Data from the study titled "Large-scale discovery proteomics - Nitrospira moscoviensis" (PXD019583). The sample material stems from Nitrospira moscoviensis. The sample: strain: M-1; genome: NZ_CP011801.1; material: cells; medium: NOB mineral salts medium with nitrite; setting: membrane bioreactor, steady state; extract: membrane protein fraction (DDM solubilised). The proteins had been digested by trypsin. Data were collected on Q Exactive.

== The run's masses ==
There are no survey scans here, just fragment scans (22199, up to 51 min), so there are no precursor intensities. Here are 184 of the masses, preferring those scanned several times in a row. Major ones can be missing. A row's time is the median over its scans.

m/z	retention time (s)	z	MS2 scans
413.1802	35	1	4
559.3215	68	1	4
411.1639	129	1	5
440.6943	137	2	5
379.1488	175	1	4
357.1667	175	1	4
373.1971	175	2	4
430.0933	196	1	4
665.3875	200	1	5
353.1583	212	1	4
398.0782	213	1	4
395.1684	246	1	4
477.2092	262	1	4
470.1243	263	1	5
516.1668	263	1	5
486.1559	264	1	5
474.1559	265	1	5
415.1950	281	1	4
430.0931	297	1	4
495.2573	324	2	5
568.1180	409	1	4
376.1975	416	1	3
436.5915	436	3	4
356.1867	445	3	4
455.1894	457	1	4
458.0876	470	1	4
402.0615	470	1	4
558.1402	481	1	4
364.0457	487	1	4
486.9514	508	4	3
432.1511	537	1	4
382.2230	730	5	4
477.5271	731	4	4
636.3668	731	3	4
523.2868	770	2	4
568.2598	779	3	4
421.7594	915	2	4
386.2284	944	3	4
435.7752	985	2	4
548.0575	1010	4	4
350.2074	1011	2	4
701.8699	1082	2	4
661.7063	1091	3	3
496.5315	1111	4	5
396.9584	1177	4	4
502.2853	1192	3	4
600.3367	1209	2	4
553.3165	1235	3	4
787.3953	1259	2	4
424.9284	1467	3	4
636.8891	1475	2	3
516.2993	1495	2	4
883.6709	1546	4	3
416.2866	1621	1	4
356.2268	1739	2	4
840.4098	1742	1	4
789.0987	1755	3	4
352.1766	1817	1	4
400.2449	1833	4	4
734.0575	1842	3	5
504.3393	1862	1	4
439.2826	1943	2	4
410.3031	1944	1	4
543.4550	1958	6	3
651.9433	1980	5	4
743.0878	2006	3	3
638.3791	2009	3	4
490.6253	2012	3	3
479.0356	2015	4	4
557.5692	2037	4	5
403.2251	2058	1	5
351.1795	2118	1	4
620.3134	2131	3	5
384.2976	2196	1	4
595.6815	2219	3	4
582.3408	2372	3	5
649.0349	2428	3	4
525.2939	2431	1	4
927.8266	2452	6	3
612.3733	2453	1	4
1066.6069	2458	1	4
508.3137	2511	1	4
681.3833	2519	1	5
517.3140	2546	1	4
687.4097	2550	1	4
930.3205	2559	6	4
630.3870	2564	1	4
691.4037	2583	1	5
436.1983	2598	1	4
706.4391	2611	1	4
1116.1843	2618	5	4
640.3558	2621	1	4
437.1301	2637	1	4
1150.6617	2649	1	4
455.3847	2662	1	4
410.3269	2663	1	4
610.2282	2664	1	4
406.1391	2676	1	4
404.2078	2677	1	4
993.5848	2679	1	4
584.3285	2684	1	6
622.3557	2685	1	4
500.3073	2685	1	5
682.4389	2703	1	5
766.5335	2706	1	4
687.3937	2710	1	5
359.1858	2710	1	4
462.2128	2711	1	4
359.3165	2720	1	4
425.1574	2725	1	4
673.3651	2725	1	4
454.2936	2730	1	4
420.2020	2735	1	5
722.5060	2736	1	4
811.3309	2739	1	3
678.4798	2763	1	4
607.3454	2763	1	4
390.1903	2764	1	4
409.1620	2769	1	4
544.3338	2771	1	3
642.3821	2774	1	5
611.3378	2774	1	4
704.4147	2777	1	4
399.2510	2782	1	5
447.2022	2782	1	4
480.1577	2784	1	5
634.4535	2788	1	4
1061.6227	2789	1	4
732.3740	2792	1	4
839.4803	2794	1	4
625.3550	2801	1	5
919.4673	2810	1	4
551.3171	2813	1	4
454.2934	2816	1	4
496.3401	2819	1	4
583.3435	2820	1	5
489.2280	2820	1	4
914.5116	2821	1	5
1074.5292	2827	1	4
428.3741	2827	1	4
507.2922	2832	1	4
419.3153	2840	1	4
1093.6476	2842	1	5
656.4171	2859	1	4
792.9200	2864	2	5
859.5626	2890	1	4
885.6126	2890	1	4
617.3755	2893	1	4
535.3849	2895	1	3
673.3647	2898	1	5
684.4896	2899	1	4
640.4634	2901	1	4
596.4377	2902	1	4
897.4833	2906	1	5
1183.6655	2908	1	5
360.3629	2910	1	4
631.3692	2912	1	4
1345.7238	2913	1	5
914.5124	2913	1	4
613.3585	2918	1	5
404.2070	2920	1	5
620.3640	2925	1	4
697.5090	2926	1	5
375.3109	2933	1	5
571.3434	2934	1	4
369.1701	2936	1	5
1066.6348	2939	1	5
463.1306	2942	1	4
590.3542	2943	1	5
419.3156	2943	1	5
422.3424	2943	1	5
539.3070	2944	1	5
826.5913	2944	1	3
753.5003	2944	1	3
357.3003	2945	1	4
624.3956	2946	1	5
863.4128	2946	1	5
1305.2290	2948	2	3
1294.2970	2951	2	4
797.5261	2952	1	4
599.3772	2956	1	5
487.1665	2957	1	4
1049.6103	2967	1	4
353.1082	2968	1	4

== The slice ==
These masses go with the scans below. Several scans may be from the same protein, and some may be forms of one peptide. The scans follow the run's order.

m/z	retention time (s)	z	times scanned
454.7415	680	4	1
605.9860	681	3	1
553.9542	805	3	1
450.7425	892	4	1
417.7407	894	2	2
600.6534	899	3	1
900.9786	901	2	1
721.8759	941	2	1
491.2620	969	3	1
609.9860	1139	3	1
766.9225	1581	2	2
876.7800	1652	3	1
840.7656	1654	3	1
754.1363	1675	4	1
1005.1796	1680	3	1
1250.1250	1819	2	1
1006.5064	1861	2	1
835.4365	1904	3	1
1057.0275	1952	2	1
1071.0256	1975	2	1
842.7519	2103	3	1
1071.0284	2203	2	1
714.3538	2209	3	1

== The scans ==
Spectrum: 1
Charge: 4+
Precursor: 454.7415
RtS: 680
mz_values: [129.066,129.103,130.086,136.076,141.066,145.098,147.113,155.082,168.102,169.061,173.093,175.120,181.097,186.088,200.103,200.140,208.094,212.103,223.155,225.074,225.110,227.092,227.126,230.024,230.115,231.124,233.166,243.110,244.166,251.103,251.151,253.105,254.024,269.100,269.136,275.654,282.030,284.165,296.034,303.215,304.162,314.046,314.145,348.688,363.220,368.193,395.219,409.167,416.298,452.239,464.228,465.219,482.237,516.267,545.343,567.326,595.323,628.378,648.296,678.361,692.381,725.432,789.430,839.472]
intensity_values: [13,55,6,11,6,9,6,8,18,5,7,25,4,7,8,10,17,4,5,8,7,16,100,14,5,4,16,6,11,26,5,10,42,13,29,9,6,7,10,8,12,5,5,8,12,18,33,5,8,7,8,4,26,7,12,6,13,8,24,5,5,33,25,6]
Suggested sequence: EGAKNITAGANPM[Oxidation]EIKR
Probability: 99%
Source protein: Chaperonin GroEL (groEL, A0A0K2G9S5)
Peaks accounted for:
175.120 y1
303.215 y2
416.298 y3
545.343 y4
692.381 y5
789.430 y6
395.219 y6(2+)
452.239 y7(2+)
516.267 y9(2+)
368.193 y10(3+)
200.140 y3-NH3(2+)
628.378 y5-CH4SO
725.432 y6-CH4SO
363.220 y6-CH4SO(2+)
839.472 y7-CH4SO
169.061 b2-H2O
482.237 b5-H2O
595.323 b6-H2O
348.688 b7-H2O(2+)
230.115 a3
200.103 int AGA
243.110 int GAN
314.145 int AGAN

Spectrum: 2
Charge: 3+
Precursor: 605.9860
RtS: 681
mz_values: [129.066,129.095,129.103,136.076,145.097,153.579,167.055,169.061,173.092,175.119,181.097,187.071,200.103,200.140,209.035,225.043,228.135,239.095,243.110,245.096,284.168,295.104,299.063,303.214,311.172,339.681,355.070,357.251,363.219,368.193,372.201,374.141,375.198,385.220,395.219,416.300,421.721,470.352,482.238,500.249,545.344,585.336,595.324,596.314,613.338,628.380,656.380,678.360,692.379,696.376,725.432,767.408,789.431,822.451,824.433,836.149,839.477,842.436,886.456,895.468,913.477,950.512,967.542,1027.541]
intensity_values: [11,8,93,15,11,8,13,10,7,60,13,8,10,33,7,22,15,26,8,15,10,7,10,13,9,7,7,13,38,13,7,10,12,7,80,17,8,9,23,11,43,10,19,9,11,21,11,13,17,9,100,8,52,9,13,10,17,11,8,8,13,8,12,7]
The same neutral mass as scan 1, in a different charge state and at about the same time. Recurring here: scan 1's y1, y2, y3, y4, y5, y6 and y6(2+).
Suggested sequence: EGAKNITAGANPM[Oxidation]EIKR
Probability: 99%
Source protein: Chaperonin GroEL (groEL, A0A0K2G9S5)
Peaks accounted for:
175.119 y1
303.214 y2
416.300 y3
545.344 y4
692.379 y5
789.431 y6
395.219 y6(2+)
187.071 b2
500.249 b5
613.338 b6
842.436 b9
421.721 b9(2+)
913.477 b10
200.140 y3-NH3(2+)
628.380 y5-CH4SO
725.432 y6-CH4SO
363.219 y6-CH4SO(2+)
839.477 y7-CH4SO
886.456 y7-NH3
169.061 b2-H2O
368.193 b4-H2O
482.238 b5-H2O
595.324 b6-H2O
596.314 b6-NH3
696.376 b7-H2O
767.408 b8-H2O
824.433 b9-H2O
895.468 b10-H2O
585.336 a6
129.066 int GA
145.097 int TA-CO
173.092 int TA
200.103 int AGA
228.135 int NI
243.110 int GAN
245.096 int PM[Oxidation]
374.141 int PM[Oxidation]E

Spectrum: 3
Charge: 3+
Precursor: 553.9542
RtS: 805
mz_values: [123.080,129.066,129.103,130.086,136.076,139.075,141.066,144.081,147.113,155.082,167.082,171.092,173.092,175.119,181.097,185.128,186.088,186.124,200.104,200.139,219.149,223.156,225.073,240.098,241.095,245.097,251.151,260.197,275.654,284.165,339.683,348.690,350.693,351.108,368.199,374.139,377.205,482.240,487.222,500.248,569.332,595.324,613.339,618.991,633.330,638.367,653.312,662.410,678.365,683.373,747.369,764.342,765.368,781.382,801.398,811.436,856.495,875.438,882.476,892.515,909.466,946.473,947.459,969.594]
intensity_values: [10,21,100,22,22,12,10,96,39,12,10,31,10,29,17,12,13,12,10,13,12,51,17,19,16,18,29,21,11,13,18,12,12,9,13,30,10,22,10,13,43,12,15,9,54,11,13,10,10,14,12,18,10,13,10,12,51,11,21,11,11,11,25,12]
Against scan 2, this peptide measures about 156.10 Da lighter. Shared peaks include scan 2's b5 and b6. Shifted by that mass: that scan's y3 to 260.197 (y2 here), y6 to 633.330 (y5 here).
Suggested sequence: EGAKNITAGANPM[Oxidation]EIK
Probability: 99%
Source protein: Chaperonin GroEL (groEL, A0A0K2G9S5)
Peaks accounted for:
147.113 y1
260.197 y2
633.330 y5
747.369 y6
875.438 y8
946.473 y9
500.248 b5
613.339 b6
129.103 y1-H2O
130.086 y1-NH3
569.332 y5-CH4SO
683.373 y6-CH4SO
811.436 y8-CH4SO
882.476 y9-CH4SO
240.098 b3-H2O
368.199 b4-H2O
482.240 b5-H2O
595.324 b6-H2O
348.690 b7-H2O(2+)
200.104 int AGA
374.139 int PM[Oxidation]E
487.222 int PM[Oxidation]EI

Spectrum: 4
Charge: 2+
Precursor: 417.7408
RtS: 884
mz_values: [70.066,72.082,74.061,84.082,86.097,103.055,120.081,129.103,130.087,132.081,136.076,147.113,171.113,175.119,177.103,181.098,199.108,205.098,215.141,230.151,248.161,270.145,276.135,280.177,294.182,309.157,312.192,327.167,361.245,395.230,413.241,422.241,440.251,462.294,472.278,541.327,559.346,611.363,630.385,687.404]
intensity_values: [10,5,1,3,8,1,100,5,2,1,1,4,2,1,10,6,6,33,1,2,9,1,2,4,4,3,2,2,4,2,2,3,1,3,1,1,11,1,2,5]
Suggested sequence: FGAPTITK
Probability: 99%
Source protein: Chaperonin GroEL (groEL, A0A0K2G9S5)
Peaks accounted for:
147.113 y1
248.161 y2
361.245 y3
462.294 y4
559.346 y5
280.177 y5(2+)
630.385 y6
687.404 y7
205.098 b2
276.135 b3
129.103 y1-H2O
130.087 y1-NH3
230.151 y2-H2O
177.103 a2
171.113 int PT-CO
181.098 int PT-H2O
199.108 int PT
215.141 int TI
270.145 int APT
294.182 int PTI-H2O
312.192 int PTI
327.167 int GAPT
413.241 int PTIT
70.066 P immonium
74.061 T immonium
84.082 K-NH3 immonium
86.097 L/I immonium
120.081 F immonium

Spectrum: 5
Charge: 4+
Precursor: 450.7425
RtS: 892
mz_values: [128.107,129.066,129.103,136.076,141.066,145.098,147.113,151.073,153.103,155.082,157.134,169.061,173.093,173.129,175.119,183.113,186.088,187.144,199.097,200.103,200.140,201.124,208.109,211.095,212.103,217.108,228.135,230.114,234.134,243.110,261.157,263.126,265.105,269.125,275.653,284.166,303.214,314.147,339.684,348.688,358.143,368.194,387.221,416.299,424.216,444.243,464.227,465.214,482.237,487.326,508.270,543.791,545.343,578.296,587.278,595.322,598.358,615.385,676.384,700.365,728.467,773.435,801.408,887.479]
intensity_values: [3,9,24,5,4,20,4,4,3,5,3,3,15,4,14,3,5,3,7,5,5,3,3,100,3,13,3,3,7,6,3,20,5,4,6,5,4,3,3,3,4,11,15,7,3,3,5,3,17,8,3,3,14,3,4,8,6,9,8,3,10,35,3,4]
Compared with scan 2, this peptide measures about 16.00 Da lighter. The peaks in common include that scan's y1, y2, y3 and y4. Moved by the same mass, divided by the ion's charge: scan 2's y5 to 676.384, y6 to 773.435, y6(2+) to 387.221.
Suggested sequence: EGAKNITAGANPMEIKR
Probability: 99%
Source protein: Chaperonin GroEL (groEL, A0A0K2G9S5)
Peaks accounted for:
175.119 y1
303.214 y2
416.299 y3
545.343 y4
676.384 y5
773.435 y6
387.221 y6(2+)
887.479 y7
444.243 y7(2+)
508.270 y9(2+)
543.791 y10(2+)
200.140 y3-NH3(2+)
169.061 b2-H2O
368.194 b4-H2O
482.237 b5-H2O
595.322 b6-H2O
348.688 b7-H2O(2+)
230.114 a3
200.103 int AGA
243.110 int GAN
314.147 int AGAN
358.143 int PME

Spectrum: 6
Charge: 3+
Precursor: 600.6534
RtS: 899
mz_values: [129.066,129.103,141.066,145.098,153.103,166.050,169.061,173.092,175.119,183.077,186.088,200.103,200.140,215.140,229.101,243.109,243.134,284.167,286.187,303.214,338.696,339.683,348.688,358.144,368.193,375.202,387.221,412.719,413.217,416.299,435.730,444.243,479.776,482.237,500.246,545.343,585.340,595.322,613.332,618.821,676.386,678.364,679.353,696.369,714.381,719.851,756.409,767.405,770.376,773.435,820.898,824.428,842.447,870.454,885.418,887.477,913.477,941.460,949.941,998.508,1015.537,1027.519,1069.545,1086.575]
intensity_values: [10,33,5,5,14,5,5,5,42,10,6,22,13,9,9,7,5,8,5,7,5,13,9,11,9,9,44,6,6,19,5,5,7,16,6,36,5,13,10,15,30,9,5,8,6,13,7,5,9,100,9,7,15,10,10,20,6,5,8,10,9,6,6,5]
The same neutral mass as scan 5, in a different charge state and at about the same time. The peaks in common include scan 5's y2, y3, y4, y5, y6, y6(2+), y7 and y7(2+).
Suggested sequence: EGAKNITAGANPMEIKR
Probability: 99%
Source protein: Chaperonin GroEL (groEL, A0A0K2G9S5)
Peaks accounted for:
175.119 y1
303.214 y2
416.299 y3
545.343 y4
676.386 y5
338.696 y5(2+)
773.435 y6
387.221 y6(2+)
887.477 y7
444.243 y7(2+)
1015.537 y9
1086.575 y10
500.246 b5
613.332 b6
714.381 b7
913.477 b10
1027.519 b11
286.187 y2-NH3
200.140 y3-NH3(2+)
756.409 y6-NH3
870.454 y7-NH3
435.730 y7-NH3(2+)
998.508 y9-NH3
1069.545 y10-NH3
169.061 b2-H2O
368.193 b4-H2O
482.237 b5-H2O
595.322 b6-H2O
696.369 b7-H2O
348.688 b7-H2O(2+)
767.405 b8-H2O
824.428 b9-H2O
412.719 b9-H2O(2+)
585.340 a6
129.066 int GA
145.098 int TA-CO
173.092 int TA
186.088 int AN
200.103 int AGA
215.140 int IT
229.101 int PM
243.109 int GAN
243.134 int EI
358.144 int PME
413.217 b9-H2O(2+) isotope

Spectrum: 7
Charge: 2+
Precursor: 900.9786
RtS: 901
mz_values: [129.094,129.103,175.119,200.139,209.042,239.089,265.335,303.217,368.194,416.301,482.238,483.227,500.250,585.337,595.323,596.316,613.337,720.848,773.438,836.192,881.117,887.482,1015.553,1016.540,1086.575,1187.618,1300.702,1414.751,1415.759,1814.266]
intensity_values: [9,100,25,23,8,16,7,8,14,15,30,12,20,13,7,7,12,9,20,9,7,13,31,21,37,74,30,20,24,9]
Suggested sequence: EGAKNITAGANPMEIKR selected as M+1
Probability: 99%
Source protein: Chaperonin GroEL (groEL, A0A0K2G9S5)
Peaks accounted for:
175.119 y1
303.217 y2
416.301 y3
773.438 y6
887.482 y7
1015.553 y9
1086.575 y10
1187.618 y11
1300.702 y12
1414.751 y13
500.250 b5
613.337 b6
368.194 b4-H2O
482.238 b5-H2O
483.227 b5-NH3
595.323 b6-H2O
596.316 b6-NH3
585.337 a6
200.139 int AK
1415.759 y13 isotope

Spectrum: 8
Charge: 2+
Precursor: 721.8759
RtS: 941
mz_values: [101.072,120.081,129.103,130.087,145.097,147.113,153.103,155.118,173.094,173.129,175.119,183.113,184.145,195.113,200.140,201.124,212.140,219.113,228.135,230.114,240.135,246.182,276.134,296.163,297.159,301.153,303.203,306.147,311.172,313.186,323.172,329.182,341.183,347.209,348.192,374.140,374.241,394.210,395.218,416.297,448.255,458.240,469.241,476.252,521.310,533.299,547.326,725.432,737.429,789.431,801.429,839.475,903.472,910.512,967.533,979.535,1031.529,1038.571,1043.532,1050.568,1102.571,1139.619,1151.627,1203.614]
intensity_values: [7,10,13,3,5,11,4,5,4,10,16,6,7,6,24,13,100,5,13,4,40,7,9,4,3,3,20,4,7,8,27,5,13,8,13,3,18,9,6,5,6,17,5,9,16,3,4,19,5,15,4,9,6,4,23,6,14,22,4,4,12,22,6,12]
Suggested sequence: unidentified

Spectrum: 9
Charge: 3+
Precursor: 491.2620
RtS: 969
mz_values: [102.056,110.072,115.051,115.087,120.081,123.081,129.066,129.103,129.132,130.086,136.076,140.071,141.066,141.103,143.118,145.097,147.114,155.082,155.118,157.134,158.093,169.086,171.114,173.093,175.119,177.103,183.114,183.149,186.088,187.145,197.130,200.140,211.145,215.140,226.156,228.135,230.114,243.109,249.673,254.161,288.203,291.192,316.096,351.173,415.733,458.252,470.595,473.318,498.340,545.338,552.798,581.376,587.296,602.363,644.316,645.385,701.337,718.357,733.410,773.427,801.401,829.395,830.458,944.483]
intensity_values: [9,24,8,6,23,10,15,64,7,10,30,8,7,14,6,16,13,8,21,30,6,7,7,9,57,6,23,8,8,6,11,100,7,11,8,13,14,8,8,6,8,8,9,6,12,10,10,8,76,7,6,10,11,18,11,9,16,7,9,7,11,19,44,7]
Suggested sequence: NITAGANPMEIK[Carbamidomethyl]R
Probability: 70%
Source protein: Chaperonin GroEL (groEL, A0A0K2G9S5), if the peptide is right
Peaks accounted for:
175.119 y1
473.318 y3
602.363 y4
733.410 y5
830.458 y6
415.733 y6(2+)
228.135 b2
158.093 y1-NH3
200.140 a2
230.114 int TAG
243.109 int GAN
102.056 E immonium

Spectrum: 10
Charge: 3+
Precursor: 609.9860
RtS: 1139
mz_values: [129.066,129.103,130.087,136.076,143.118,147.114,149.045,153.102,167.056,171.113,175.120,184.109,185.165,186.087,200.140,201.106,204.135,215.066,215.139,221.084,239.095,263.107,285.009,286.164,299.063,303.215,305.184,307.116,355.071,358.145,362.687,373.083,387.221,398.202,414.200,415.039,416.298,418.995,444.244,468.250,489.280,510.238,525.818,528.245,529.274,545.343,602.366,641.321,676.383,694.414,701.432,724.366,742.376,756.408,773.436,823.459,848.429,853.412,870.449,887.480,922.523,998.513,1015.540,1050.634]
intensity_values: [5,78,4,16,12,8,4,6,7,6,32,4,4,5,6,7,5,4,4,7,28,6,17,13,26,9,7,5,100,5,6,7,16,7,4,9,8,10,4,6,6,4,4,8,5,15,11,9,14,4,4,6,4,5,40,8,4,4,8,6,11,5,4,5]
Compared with scan 5, this peptide measures about 28.00 Da heavier. Recurring here: scan 5's y2, y3, y4, y5, y6, y6(2+), y7 and y7(2+).
Suggested sequence: [Formyl]-EGAKNITAGANPMEIKR
Probability: 85%
Source protein: Chaperonin GroEL (groEL, A0A0K2G9S5)
Peaks accounted for:
175.120 y1
303.215 y2
416.298 y3
545.343 y4
676.383 y5
773.436 y6
387.221 y6(2+)
887.480 y7
444.244 y7(2+)
1015.540 y9
215.066 b2
414.200 b4
528.245 b5
641.321 b6
742.376 b7
200.140 y3-NH3(2+)
756.408 y6-NH3
870.449 y7-NH3
998.513 y9-NH3
510.238 b5-H2O
724.366 b7-H2O
362.687 b7-H2O(2+)
398.202 b8-H2O(2+)
853.412 b9-NH3
358.145 int PME

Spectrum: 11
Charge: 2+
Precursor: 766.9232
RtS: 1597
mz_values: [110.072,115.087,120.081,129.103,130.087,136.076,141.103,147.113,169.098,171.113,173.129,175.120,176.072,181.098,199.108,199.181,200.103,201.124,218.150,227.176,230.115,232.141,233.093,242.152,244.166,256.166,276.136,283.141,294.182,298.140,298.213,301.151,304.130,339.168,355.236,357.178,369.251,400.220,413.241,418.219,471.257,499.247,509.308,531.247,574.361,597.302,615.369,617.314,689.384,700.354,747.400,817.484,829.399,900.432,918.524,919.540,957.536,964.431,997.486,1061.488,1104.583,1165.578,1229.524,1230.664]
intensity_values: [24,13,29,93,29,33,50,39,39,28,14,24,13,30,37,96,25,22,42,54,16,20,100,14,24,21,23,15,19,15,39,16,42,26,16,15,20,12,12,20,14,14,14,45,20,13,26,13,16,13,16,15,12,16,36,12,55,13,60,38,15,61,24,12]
Suggested sequence: [Formyl]-FGAPTITKDGVTVAK
Probability: 85%
Source protein: Chaperonin GroEL (groEL, A0A0K2G9S5)
Peaks accounted for:
147.113 y1
218.150 y2
574.361 y6
689.384 y7
817.484 y8
918.524 y9
615.369 y12(2+)
176.072 b1
233.093 b2
304.130 b3
129.103 y1-H2O
130.087 y1-NH3
201.124 y2-NH3
597.302 b6-H2O
276.136 a3
301.151 int KDG
400.220 int KDGV
413.241 int PTIT
120.081 F immonium

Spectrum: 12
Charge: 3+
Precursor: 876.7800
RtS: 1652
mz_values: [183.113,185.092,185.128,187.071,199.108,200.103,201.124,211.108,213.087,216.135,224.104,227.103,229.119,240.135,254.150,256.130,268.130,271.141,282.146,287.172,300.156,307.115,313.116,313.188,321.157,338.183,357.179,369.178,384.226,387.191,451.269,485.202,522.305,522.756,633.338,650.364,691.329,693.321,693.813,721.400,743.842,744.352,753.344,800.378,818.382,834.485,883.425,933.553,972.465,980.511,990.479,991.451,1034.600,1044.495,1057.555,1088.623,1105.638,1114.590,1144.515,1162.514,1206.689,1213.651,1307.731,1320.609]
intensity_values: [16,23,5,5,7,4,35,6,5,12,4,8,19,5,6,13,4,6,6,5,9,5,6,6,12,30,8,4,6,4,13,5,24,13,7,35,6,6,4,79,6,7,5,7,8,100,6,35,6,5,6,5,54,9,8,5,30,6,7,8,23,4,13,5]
Suggested sequence: EVASKTSDTAGDGTTTATVLAQAIYR selected as M+1
Probability: 99%
Source protein: Chaperonin GroEL (groEL, A0A0K2G9S5)
Peaks accounted for:
338.183 y2
451.269 y3
522.305 y4
650.364 y5
721.400 y6
834.485 y7
933.553 y8
1034.600 y9
1105.638 y10
1206.689 y11
1307.731 y12
229.119 b2
300.156 b3
387.191 b4
818.382 b8
990.479 b10
1162.514 b12
321.157 y2-NH3
633.338 y5-NH3
211.108 b2-H2O
282.146 b3-H2O
369.178 b4-H2O
800.378 b8-H2O
972.465 b10-H2O
1144.515 b12-H2O
201.124 a2
185.128 int LA
200.103 int AQ
216.135 int SK
271.141 int AQA
287.172 int ASK
313.188 int LAQ
384.226 int LAQA

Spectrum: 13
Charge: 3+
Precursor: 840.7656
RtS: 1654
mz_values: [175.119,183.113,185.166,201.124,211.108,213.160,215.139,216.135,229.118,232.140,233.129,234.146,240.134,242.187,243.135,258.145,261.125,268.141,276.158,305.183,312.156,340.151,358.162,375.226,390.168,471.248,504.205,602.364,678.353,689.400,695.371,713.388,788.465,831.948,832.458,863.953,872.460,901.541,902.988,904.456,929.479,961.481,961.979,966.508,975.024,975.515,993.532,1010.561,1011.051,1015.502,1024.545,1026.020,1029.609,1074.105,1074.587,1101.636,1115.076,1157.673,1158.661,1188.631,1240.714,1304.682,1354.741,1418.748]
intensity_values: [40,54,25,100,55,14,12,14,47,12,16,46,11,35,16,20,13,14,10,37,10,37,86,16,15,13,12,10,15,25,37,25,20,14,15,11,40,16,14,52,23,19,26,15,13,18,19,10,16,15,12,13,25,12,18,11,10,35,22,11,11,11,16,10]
Suggested sequence: EVELKNPYENM[Oxidation]GAQLVREVASK
Probability: 99%
Source protein: Chaperonin GroEL (groEL, A0A0K2G9S5)
Peaks accounted for:
234.146 y2
305.183 y3
689.400 y6
788.465 y7
901.541 y8
1029.609 y9
1157.673 y11
1418.748 y13
904.456 y16(2+)
961.481 y17(2+)
229.118 b2
358.162 b3
471.248 b4
713.388 b6
216.135 y2-H2O
258.145 y5-H2O(2+)
1354.741 y13-CH4SO
872.460 y16-CH4SO(2+)
929.479 y17-CH4SO(2+)
211.108 b2-H2O
340.151 b3-H2O
695.371 b6-H2O
201.124 a2
185.166 int LV-CO
213.160 int LV
215.139 int EL-CO
233.129 int PY-CO
242.187 int LK
243.135 int EL
261.125 int PY
390.168 int PYE
961.979 y17(2+) isotope

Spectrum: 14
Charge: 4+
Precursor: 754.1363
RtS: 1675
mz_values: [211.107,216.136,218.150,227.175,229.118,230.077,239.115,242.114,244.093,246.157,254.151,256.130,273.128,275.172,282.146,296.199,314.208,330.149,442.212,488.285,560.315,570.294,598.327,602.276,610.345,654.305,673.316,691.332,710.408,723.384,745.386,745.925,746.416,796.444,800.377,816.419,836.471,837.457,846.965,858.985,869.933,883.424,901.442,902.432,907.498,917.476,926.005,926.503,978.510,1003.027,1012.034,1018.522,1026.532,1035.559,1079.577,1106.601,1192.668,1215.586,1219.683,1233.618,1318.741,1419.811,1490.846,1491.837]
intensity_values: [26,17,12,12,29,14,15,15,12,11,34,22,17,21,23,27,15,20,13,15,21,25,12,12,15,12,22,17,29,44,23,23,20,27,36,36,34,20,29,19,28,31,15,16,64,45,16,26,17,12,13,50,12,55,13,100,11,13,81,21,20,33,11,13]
Suggested sequence: EVASKTSDTAGDGTTTATVLAQAIYREGAK selected as M+1
Probability: 99%
Source protein: Chaperonin GroEL (groEL, A0A0K2G9S5)
Peaks accounted for:
218.150 y2
275.172 y3
560.315 y5
723.384 y6
836.471 y7
907.498 y8
1035.559 y9
1106.601 y10
1219.683 y11
610.345 y11(2+)
1318.741 y12
1419.811 y13
710.408 y13(2+)
1490.846 y14
745.925 y14(2+)
796.444 y15(2+)
846.965 y16(2+)
926.005 y18(2+)
1012.034 y20(2+)
229.118 b2
1018.522 y9-NH3
917.476 y18-NH3(2+)
1003.027 y20-H2O(2+)
211.107 b2-H2O
282.146 b3-H2O
598.327 b6-H2O
800.377 b8-H2O
901.442 b9-H2O
216.136 int SK
230.077 int GDG
244.093 int AGD
296.199 int TVL-H2O
314.208 int TVL
926.503 y18(2+) isotope
1491.837 y14 isotope

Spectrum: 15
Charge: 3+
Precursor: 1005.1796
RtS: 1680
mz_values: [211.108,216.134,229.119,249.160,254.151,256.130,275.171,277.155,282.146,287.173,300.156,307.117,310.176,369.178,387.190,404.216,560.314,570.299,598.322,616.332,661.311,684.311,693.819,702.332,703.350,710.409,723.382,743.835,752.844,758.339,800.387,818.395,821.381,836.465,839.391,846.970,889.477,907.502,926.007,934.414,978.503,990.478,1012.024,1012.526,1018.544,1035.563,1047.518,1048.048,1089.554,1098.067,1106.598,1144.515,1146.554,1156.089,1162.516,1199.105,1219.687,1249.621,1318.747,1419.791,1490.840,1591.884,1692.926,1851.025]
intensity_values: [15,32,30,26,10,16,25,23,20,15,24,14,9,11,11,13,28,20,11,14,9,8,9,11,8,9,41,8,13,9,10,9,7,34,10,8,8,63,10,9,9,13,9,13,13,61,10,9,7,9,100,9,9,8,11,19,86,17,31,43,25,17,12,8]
Suggested sequence: EVASKTSDTAGDGTTTATVLAQAIYREGAK selected as M+1
Probability: 99%
Source protein: Chaperonin GroEL (groEL, A0A0K2G9S5)
Peaks accounted for:
275.171 y3
404.216 y4
560.314 y5
723.382 y6
836.465 y7
907.502 y8
1035.563 y9
1106.598 y10
1219.687 y11
1318.747 y12
1419.791 y13
710.409 y13(2+)
1490.840 y14
1591.884 y15
1692.926 y16
846.970 y16(2+)
1851.025 y18
926.007 y18(2+)
1012.024 y20(2+)
1098.067 y22(2+)
1199.105 y24(2+)
1249.621 y25(2+)
229.119 b2
300.156 b3
387.190 b4
616.332 b6
703.350 b7
818.395 b8
990.478 b10
1162.516 b12
889.477 y8-H2O
1018.544 y9-NH3
1089.554 y10-NH3
211.108 b2-H2O
282.146 b3-H2O
369.178 b4-H2O
598.322 b6-H2O
800.387 b8-H2O
1144.515 b12-H2O
752.844 b16-H2O(2+)
839.391 b18-NH3(2+)
216.134 int SK
249.160 int IY-CO
277.155 int IY
287.173 int ASK
1012.526 y20(2+) isotope

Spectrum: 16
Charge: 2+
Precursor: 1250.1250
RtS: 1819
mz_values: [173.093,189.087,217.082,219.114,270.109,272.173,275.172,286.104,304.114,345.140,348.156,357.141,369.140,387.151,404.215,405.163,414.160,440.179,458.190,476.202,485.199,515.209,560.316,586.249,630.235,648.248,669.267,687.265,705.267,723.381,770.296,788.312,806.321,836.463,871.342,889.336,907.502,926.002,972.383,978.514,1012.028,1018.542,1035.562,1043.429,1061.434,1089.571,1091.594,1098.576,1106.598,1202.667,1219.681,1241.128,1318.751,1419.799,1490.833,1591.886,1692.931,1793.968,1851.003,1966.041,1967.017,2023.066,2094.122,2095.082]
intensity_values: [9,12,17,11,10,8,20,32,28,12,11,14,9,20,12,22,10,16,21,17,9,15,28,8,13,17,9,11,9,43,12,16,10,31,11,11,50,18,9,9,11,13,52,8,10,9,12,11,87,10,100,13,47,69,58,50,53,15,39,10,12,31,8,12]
Suggested sequence: TSDTAGDGTTTATVLAQAIYREGAK selected as M+1
Probability: 99%
Source protein: Chaperonin GroEL (groEL, A0A0K2G9S5)
Peaks accounted for:
275.172 y3
404.215 y4
560.316 y5
723.381 y6
836.463 y7
907.502 y8
1035.562 y9
1106.598 y10
1219.681 y11
1318.751 y12
1419.799 y13
1490.833 y14
1591.886 y15
1692.931 y16
1793.968 y17
1851.003 y18
926.002 y18(2+)
1966.041 y19
2023.066 y20
1012.028 y20(2+)
189.087 b2
304.114 b3
405.163 b4
476.202 b5
648.248 b7
705.267 b8
806.321 b9
1018.542 y9-NH3
1089.571 y10-NH3
1202.667 y11-NH3
286.104 b3-H2O
387.151 b4-H2O
458.190 b5-H2O
515.209 b6-H2O
630.235 b7-H2O
687.265 b8-H2O
788.312 b9-H2O
1061.434 b12-H2O
173.093 int TA
217.082 int DT
345.140 int DTAG

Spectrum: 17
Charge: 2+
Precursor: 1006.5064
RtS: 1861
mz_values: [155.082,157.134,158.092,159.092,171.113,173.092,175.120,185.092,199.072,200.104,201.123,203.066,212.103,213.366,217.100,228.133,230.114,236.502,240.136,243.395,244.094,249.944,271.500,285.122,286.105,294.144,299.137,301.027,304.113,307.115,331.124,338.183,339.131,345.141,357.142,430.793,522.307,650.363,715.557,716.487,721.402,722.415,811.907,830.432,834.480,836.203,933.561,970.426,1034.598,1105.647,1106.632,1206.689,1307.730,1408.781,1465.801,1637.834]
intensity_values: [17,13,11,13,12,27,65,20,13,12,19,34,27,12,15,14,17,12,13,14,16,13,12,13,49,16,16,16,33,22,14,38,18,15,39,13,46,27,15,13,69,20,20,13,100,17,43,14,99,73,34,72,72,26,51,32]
Suggested sequence: SDTAGDGTTTATVLAQAIYR
Probability: 99%
Source protein: Chaperonin GroEL (groEL, A0A0K2G9S5)
Peaks accounted for:
175.120 y1
338.183 y2
522.307 y4
650.363 y5
721.402 y6
834.480 y7
933.561 y8
1034.598 y9
1105.647 y10
1206.689 y11
1307.730 y12
1408.781 y13
1465.801 y14
1637.834 y16
203.066 b2
304.113 b3
158.092 y1-NH3
286.105 b3-H2O
357.142 b4-H2O
155.082 int TA-H2O
173.092 int TA
200.104 int AQ
201.123 int TV
212.103 int TAG-H2O
230.114 int TAG
244.094 int AGD
331.124 int GDGT
345.141 int DTAG

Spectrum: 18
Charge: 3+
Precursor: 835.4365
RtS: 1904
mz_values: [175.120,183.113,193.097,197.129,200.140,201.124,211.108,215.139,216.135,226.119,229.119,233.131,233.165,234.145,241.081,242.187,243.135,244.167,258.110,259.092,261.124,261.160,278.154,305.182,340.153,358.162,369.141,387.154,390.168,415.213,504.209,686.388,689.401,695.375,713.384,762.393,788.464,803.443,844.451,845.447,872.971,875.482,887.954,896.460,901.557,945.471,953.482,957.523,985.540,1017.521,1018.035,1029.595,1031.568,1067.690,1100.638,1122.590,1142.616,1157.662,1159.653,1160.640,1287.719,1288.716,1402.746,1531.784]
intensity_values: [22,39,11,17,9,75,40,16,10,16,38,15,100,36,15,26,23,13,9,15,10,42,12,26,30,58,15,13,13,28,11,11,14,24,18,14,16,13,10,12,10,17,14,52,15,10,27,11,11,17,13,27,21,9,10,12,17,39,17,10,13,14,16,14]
Against scan 13, this peptide measures about 15.99 Da lighter. Recurring here: scan 13's b6, y2, y3, y6, y7, y8, y9 and y11. Shifted by that mass, divided by the ion's charge: scan 13's y13 to 1402.746, y16(2+) to 896.460, y17(2+) to 953.482.
Suggested sequence: EVELKNPYENMGAQLVREVASK
Probability: 99%
Source protein: Chaperonin GroEL (groEL, A0A0K2G9S5)
Peaks accounted for:
234.145 y2
305.182 y3
689.401 y6
788.464 y7
901.557 y8
1029.595 y9
1100.638 y10
1157.662 y11
1288.716 y12
1402.746 y13
1531.784 y14
896.460 y16(2+)
953.482 y17(2+)
1017.521 y18(2+)
229.119 b2
358.162 b3
713.384 b6
216.135 y2-H2O
887.954 y16-NH3(2+)
211.108 b2-H2O
340.153 b3-H2O
695.375 b6-H2O
201.124 a2
215.139 int EL-CO
233.131 int PY-CO
242.187 int LK
243.135 int EL
261.124 int PY
390.168 int PYE
504.209 int NPYE

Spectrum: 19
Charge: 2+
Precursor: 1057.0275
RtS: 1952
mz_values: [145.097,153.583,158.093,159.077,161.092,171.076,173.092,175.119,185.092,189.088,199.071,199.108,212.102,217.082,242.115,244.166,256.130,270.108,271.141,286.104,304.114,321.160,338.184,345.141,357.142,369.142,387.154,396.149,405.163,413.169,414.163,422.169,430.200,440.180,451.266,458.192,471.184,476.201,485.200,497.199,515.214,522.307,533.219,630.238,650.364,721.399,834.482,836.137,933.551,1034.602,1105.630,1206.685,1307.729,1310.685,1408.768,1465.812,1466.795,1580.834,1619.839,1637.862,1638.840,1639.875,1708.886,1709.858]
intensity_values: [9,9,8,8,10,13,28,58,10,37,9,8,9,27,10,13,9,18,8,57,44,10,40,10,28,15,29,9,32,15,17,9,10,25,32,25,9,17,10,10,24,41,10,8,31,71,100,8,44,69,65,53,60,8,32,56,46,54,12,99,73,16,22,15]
Relative to scan 17, the neutral mass is about 101.04 Da heavier. Recurring here: that scan's y8, y9, y10, y11, y12, y13, y14 and y16. Shifted by that mass: scan 17's b2 to 304.114 (b3 here), b3 to 405.163 (b4 here).
Suggested sequence: TSDTAGDGTTTATVLAQAIYR
Probability: 99%
Source protein: Chaperonin GroEL (groEL, A0A0K2G9S5)
Peaks accounted for:
175.119 y1
338.184 y2
451.266 y3
522.307 y4
650.364 y5
721.399 y6
834.482 y7
933.551 y8
1034.602 y9
1105.630 y10
1206.685 y11
1307.729 y12
1408.768 y13
1465.812 y14
1580.834 y15
1637.862 y16
1708.886 y17
189.088 b2
304.114 b3
405.163 b4
476.201 b5
533.219 b6
158.093 y1-NH3
321.160 y2-NH3
1619.839 y16-H2O
171.076 b2-H2O
286.104 b3-H2O
387.154 b4-H2O
458.192 b5-H2O
515.214 b6-H2O
630.238 b7-H2O
161.092 a2
145.097 int TA-CO
159.077 int GT
173.092 int TA
199.071 int DT-H2O
217.082 int DT
271.141 int AQA
345.141 int DTAG

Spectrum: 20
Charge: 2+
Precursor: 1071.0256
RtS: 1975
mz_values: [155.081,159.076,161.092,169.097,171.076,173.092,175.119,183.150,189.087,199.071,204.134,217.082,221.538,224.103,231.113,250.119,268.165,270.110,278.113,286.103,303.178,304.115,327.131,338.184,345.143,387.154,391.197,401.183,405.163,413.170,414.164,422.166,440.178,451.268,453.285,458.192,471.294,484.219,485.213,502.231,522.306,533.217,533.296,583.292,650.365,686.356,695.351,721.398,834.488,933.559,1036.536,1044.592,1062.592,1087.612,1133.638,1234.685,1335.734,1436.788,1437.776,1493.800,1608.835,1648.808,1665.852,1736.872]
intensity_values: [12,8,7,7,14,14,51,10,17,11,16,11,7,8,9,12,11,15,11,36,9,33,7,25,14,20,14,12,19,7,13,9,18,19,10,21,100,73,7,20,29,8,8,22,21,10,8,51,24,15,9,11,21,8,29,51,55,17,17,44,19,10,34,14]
Against scan 19, this peptide measures about 28.00 Da heavier. Recurring here: scan 19's y1, y2, y3, y4, y5, y6, y7 and y8. Moved by the same mass: scan 19's y9 to 1062.592, y10 to 1133.638, y11 to 1234.685, y12 to 1335.734, y13 to 1436.788.
Suggested sequence: TSDTAGDGTTTAT[Formyl]VLAQAIYR
Probability: 90%
Source protein: Chaperonin GroEL (groEL, A0A0K2G9S5)
Peaks accounted for:
175.119 y1
338.184 y2
451.268 y3
522.306 y4
650.365 y5
721.398 y6
834.488 y7
933.559 y8
1062.592 y9
1133.638 y10
1234.685 y11
1335.734 y12
1436.788 y13
1493.800 y14
1608.835 y15
1665.852 y16
1736.872 y17
189.087 b2
304.115 b3
405.163 b4
533.217 b6
1044.592 y9-H2O
1648.808 y16-NH3
171.076 b2-H2O
286.103 b3-H2O
387.154 b4-H2O
458.192 b5-H2O
161.092 a2
155.081 int TA-H2O
159.076 int GT
173.092 int TA
199.071 int DT-H2O
217.082 int DT
345.143 int DTAG

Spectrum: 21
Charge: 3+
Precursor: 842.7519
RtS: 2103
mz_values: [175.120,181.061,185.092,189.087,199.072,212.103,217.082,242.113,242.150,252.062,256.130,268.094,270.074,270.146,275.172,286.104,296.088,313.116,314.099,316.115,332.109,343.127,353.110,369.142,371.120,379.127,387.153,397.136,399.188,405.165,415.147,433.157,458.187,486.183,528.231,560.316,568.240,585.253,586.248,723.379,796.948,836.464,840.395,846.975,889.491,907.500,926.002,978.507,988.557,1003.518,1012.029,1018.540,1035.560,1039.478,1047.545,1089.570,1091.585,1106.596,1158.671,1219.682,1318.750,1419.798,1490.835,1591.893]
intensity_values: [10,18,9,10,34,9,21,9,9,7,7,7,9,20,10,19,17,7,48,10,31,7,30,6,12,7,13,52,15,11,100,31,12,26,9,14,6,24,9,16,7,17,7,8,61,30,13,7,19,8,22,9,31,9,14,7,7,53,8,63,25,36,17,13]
Against scan 20, this peptide measures about 385.20 Da heavier. Moved by the same mass: scan 20's y1 to 560.316 (y5 here), y2 to 723.379 (y6 here), y3 to 836.464 (y7 here), y4 to 907.500 (y8 here), y5 to 1035.560 (y9 here).
Suggested sequence: [Formyl]-TSDTAGDGTTTATVLAQAIYREGAK
Probability: 90%
Source protein: Chaperonin GroEL (groEL, A0A0K2G9S5)
Peaks accounted for:
275.172 y3
560.316 y5
723.379 y6
836.464 y7
907.500 y8
1035.560 y9
1106.596 y10
1219.682 y11
1318.750 y12
1419.798 y13
1490.835 y14
1591.893 y15
846.975 y16(2+)
926.002 y18(2+)
1012.029 y20(2+)
1047.545 y21(2+)
217.082 b2
332.109 b3
433.157 b4
889.491 y8-H2O
1018.540 y9-NH3
1089.570 y10-NH3
1003.518 y20-NH3(2+)
199.072 b2-H2O
314.099 b3-H2O
415.147 b4-H2O
486.183 b5-H2O
189.087 a2
405.165 a4

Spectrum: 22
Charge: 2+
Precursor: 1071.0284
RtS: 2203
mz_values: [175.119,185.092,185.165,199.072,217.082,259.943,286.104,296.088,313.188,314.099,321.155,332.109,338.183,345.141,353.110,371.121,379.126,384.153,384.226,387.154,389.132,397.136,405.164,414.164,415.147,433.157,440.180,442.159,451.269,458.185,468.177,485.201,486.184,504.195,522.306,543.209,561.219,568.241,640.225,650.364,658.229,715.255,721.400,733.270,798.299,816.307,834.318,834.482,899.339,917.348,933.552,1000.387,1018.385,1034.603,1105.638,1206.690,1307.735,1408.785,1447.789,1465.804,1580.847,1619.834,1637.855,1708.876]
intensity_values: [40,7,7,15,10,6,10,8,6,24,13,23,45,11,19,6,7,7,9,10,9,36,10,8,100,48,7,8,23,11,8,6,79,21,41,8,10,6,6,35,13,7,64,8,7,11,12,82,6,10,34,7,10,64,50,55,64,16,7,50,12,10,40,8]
The same precursor as scan 20, but 4 min later. A modification may sit on another residue here, which would move the fragments between the two sites. The peaks in common include that scan's y1, y2, y3, y4, y5, y6, y7 and y8.
Suggested sequence: [Formyl]-TSDTAGDGTTTATVLAQAIYR
Probability: 80%
Lower-ranked matches: TS[Formyl]DTAGDGTTTATVLAQAIYR [5%]
The fragments leave the site open.
Source protein: Chaperonin GroEL (groEL, A0A0K2G9S5)
Peaks accounted for, assuming the first:
175.119 y1
338.183 y2
451.269 y3
522.306 y4
650.364 y5
721.400 y6
834.482 y7
933.552 y8
1034.603 y9
1105.638 y10
1206.690 y11
1307.735 y12
1408.785 y13
1465.804 y14
1637.855 y16
1708.876 y17
217.082 b2
332.109 b3
433.157 b4
504.195 b5
561.219 b6
733.270 b8
834.318 b9
321.155 y2-NH3
1447.789 y14-H2O
1619.834 y16-H2O
199.072 b2-H2O
314.099 b3-H2O
415.147 b4-H2O
486.184 b5-H2O
543.209 b6-H2O
658.229 b7-H2O
715.255 b8-H2O
816.307 b9-H2O
917.348 b10-H2O
405.164 a4
313.188 int LAQ
345.141 int DTAG
384.226 int LAQA

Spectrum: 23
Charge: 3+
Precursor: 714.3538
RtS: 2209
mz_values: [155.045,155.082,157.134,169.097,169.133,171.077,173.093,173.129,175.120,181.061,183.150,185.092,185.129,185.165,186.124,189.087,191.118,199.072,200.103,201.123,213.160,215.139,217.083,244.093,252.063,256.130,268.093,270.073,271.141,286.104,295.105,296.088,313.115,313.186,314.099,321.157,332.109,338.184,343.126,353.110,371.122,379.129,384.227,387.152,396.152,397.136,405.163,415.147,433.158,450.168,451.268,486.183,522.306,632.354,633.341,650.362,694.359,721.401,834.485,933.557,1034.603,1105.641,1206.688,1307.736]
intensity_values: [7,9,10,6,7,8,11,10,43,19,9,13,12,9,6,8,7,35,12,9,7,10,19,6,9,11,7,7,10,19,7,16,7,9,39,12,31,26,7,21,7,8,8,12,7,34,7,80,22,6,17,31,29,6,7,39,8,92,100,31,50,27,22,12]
Same neutral mass as scan 20, in a different charge state, but 4 min later. A modification may sit on another residue here, which would move the fragments between the two sites. Recurring here: scan 20's y1, y2, y3, y4, y5, y6, y7 and y8.
Suggested sequence: [Formyl]-TSDTAGDGTTTATVLAQAIYR
Probability: 90%
Source protein: Chaperonin GroEL (groEL, A0A0K2G9S5)
Peaks accounted for:
175.120 y1
338.184 y2
451.268 y3
522.306 y4
650.362 y5
721.401 y6
834.485 y7
933.557 y8
1034.603 y9
1105.641 y10
1206.688 y11
1307.736 y12
217.083 b2
332.109 b3
433.158 b4
321.157 y2-NH3
633.341 y5-NH3
199.072 b2-H2O
314.099 b3-H2O
415.147 b4-H2O
486.183 b5-H2O
189.087 a2
405.163 a4
155.082 int TA-H2O
157.134 int LA-CO
173.093 int TA
173.129 int TV-CO
185.129 int LA
185.165 int VL-CO
200.103 int AQ
201.123 int TV
213.160 int VL
244.093 int AGD
271.141 int AQA
313.186 int LAQ
384.227 int LAQA

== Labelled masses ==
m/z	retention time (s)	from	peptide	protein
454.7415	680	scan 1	EGAKNITAGANPM[Oxidation]EIKR	groEL
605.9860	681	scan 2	EGAKNITAGANPM[Oxidation]EIKR	groEL
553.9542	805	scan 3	EGAKNITAGANPM[Oxidation]EIK	groEL
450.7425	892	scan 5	EGAKNITAGANPMEIKR	groEL
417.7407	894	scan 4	FGAPTITK	groEL
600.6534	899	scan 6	EGAKNITAGANPMEIKR	groEL
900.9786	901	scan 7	EGAKNITAGANPMEIKR selected as M+1	groEL
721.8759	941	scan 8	unassigned	-
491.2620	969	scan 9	NITAGANPMEIK[Carbamidomethyl]R (uncertain)	groEL, if the peptide is right
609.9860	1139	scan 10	[Formyl]-EGAKNITAGANPMEIKR	groEL
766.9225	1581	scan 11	[Formyl]-FGAPTITKDGVTVAK	groEL
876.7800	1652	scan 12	EVASKTSDTAGDGTTTATVLAQAIYR selected as M+1	groEL
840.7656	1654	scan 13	EVELKNPYENM[Oxidation]GAQLVREVASK	groEL
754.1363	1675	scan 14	EVASKTSDTAGDGTTTATVLAQAIYREGAK selected as M+1	groEL
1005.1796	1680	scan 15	EVASKTSDTAGDGTTTATVLAQAIYREGAK selected as M+1	groEL
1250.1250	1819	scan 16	TSDTAGDGTTTATVLAQAIYREGAK selected as M+1	groEL
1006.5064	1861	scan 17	SDTAGDGTTTATVLAQAIYR	groEL
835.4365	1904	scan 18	EVELKNPYENMGAQLVREVASK	groEL
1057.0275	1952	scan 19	TSDTAGDGTTTATVLAQAIYR	groEL
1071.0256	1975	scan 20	TSDTAGDGTTTAT[Formyl]VLAQAIYR	groEL
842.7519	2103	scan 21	[Formyl]-TSDTAGDGTTTATVLAQAIYREGAK	groEL
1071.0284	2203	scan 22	[Formyl]-TSDTAGDGTTTATVLAQAIYR (site uncertain)	groEL
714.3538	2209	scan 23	[Formyl]-TSDTAGDGTTTATVLAQAIYR	groEL

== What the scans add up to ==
- Scans 1, 2, 3, 4, 5, 6, 7, 10, 11, 12, 13, 14, 15, 16, 17, 18, 19, 20, 21, 22 and 23: 10 peptides of Chaperonin GroEL (groEL, A0A0K2G9S5). These scans cover residues 43-117 of its 545 residues. Scan 9 may belong here too.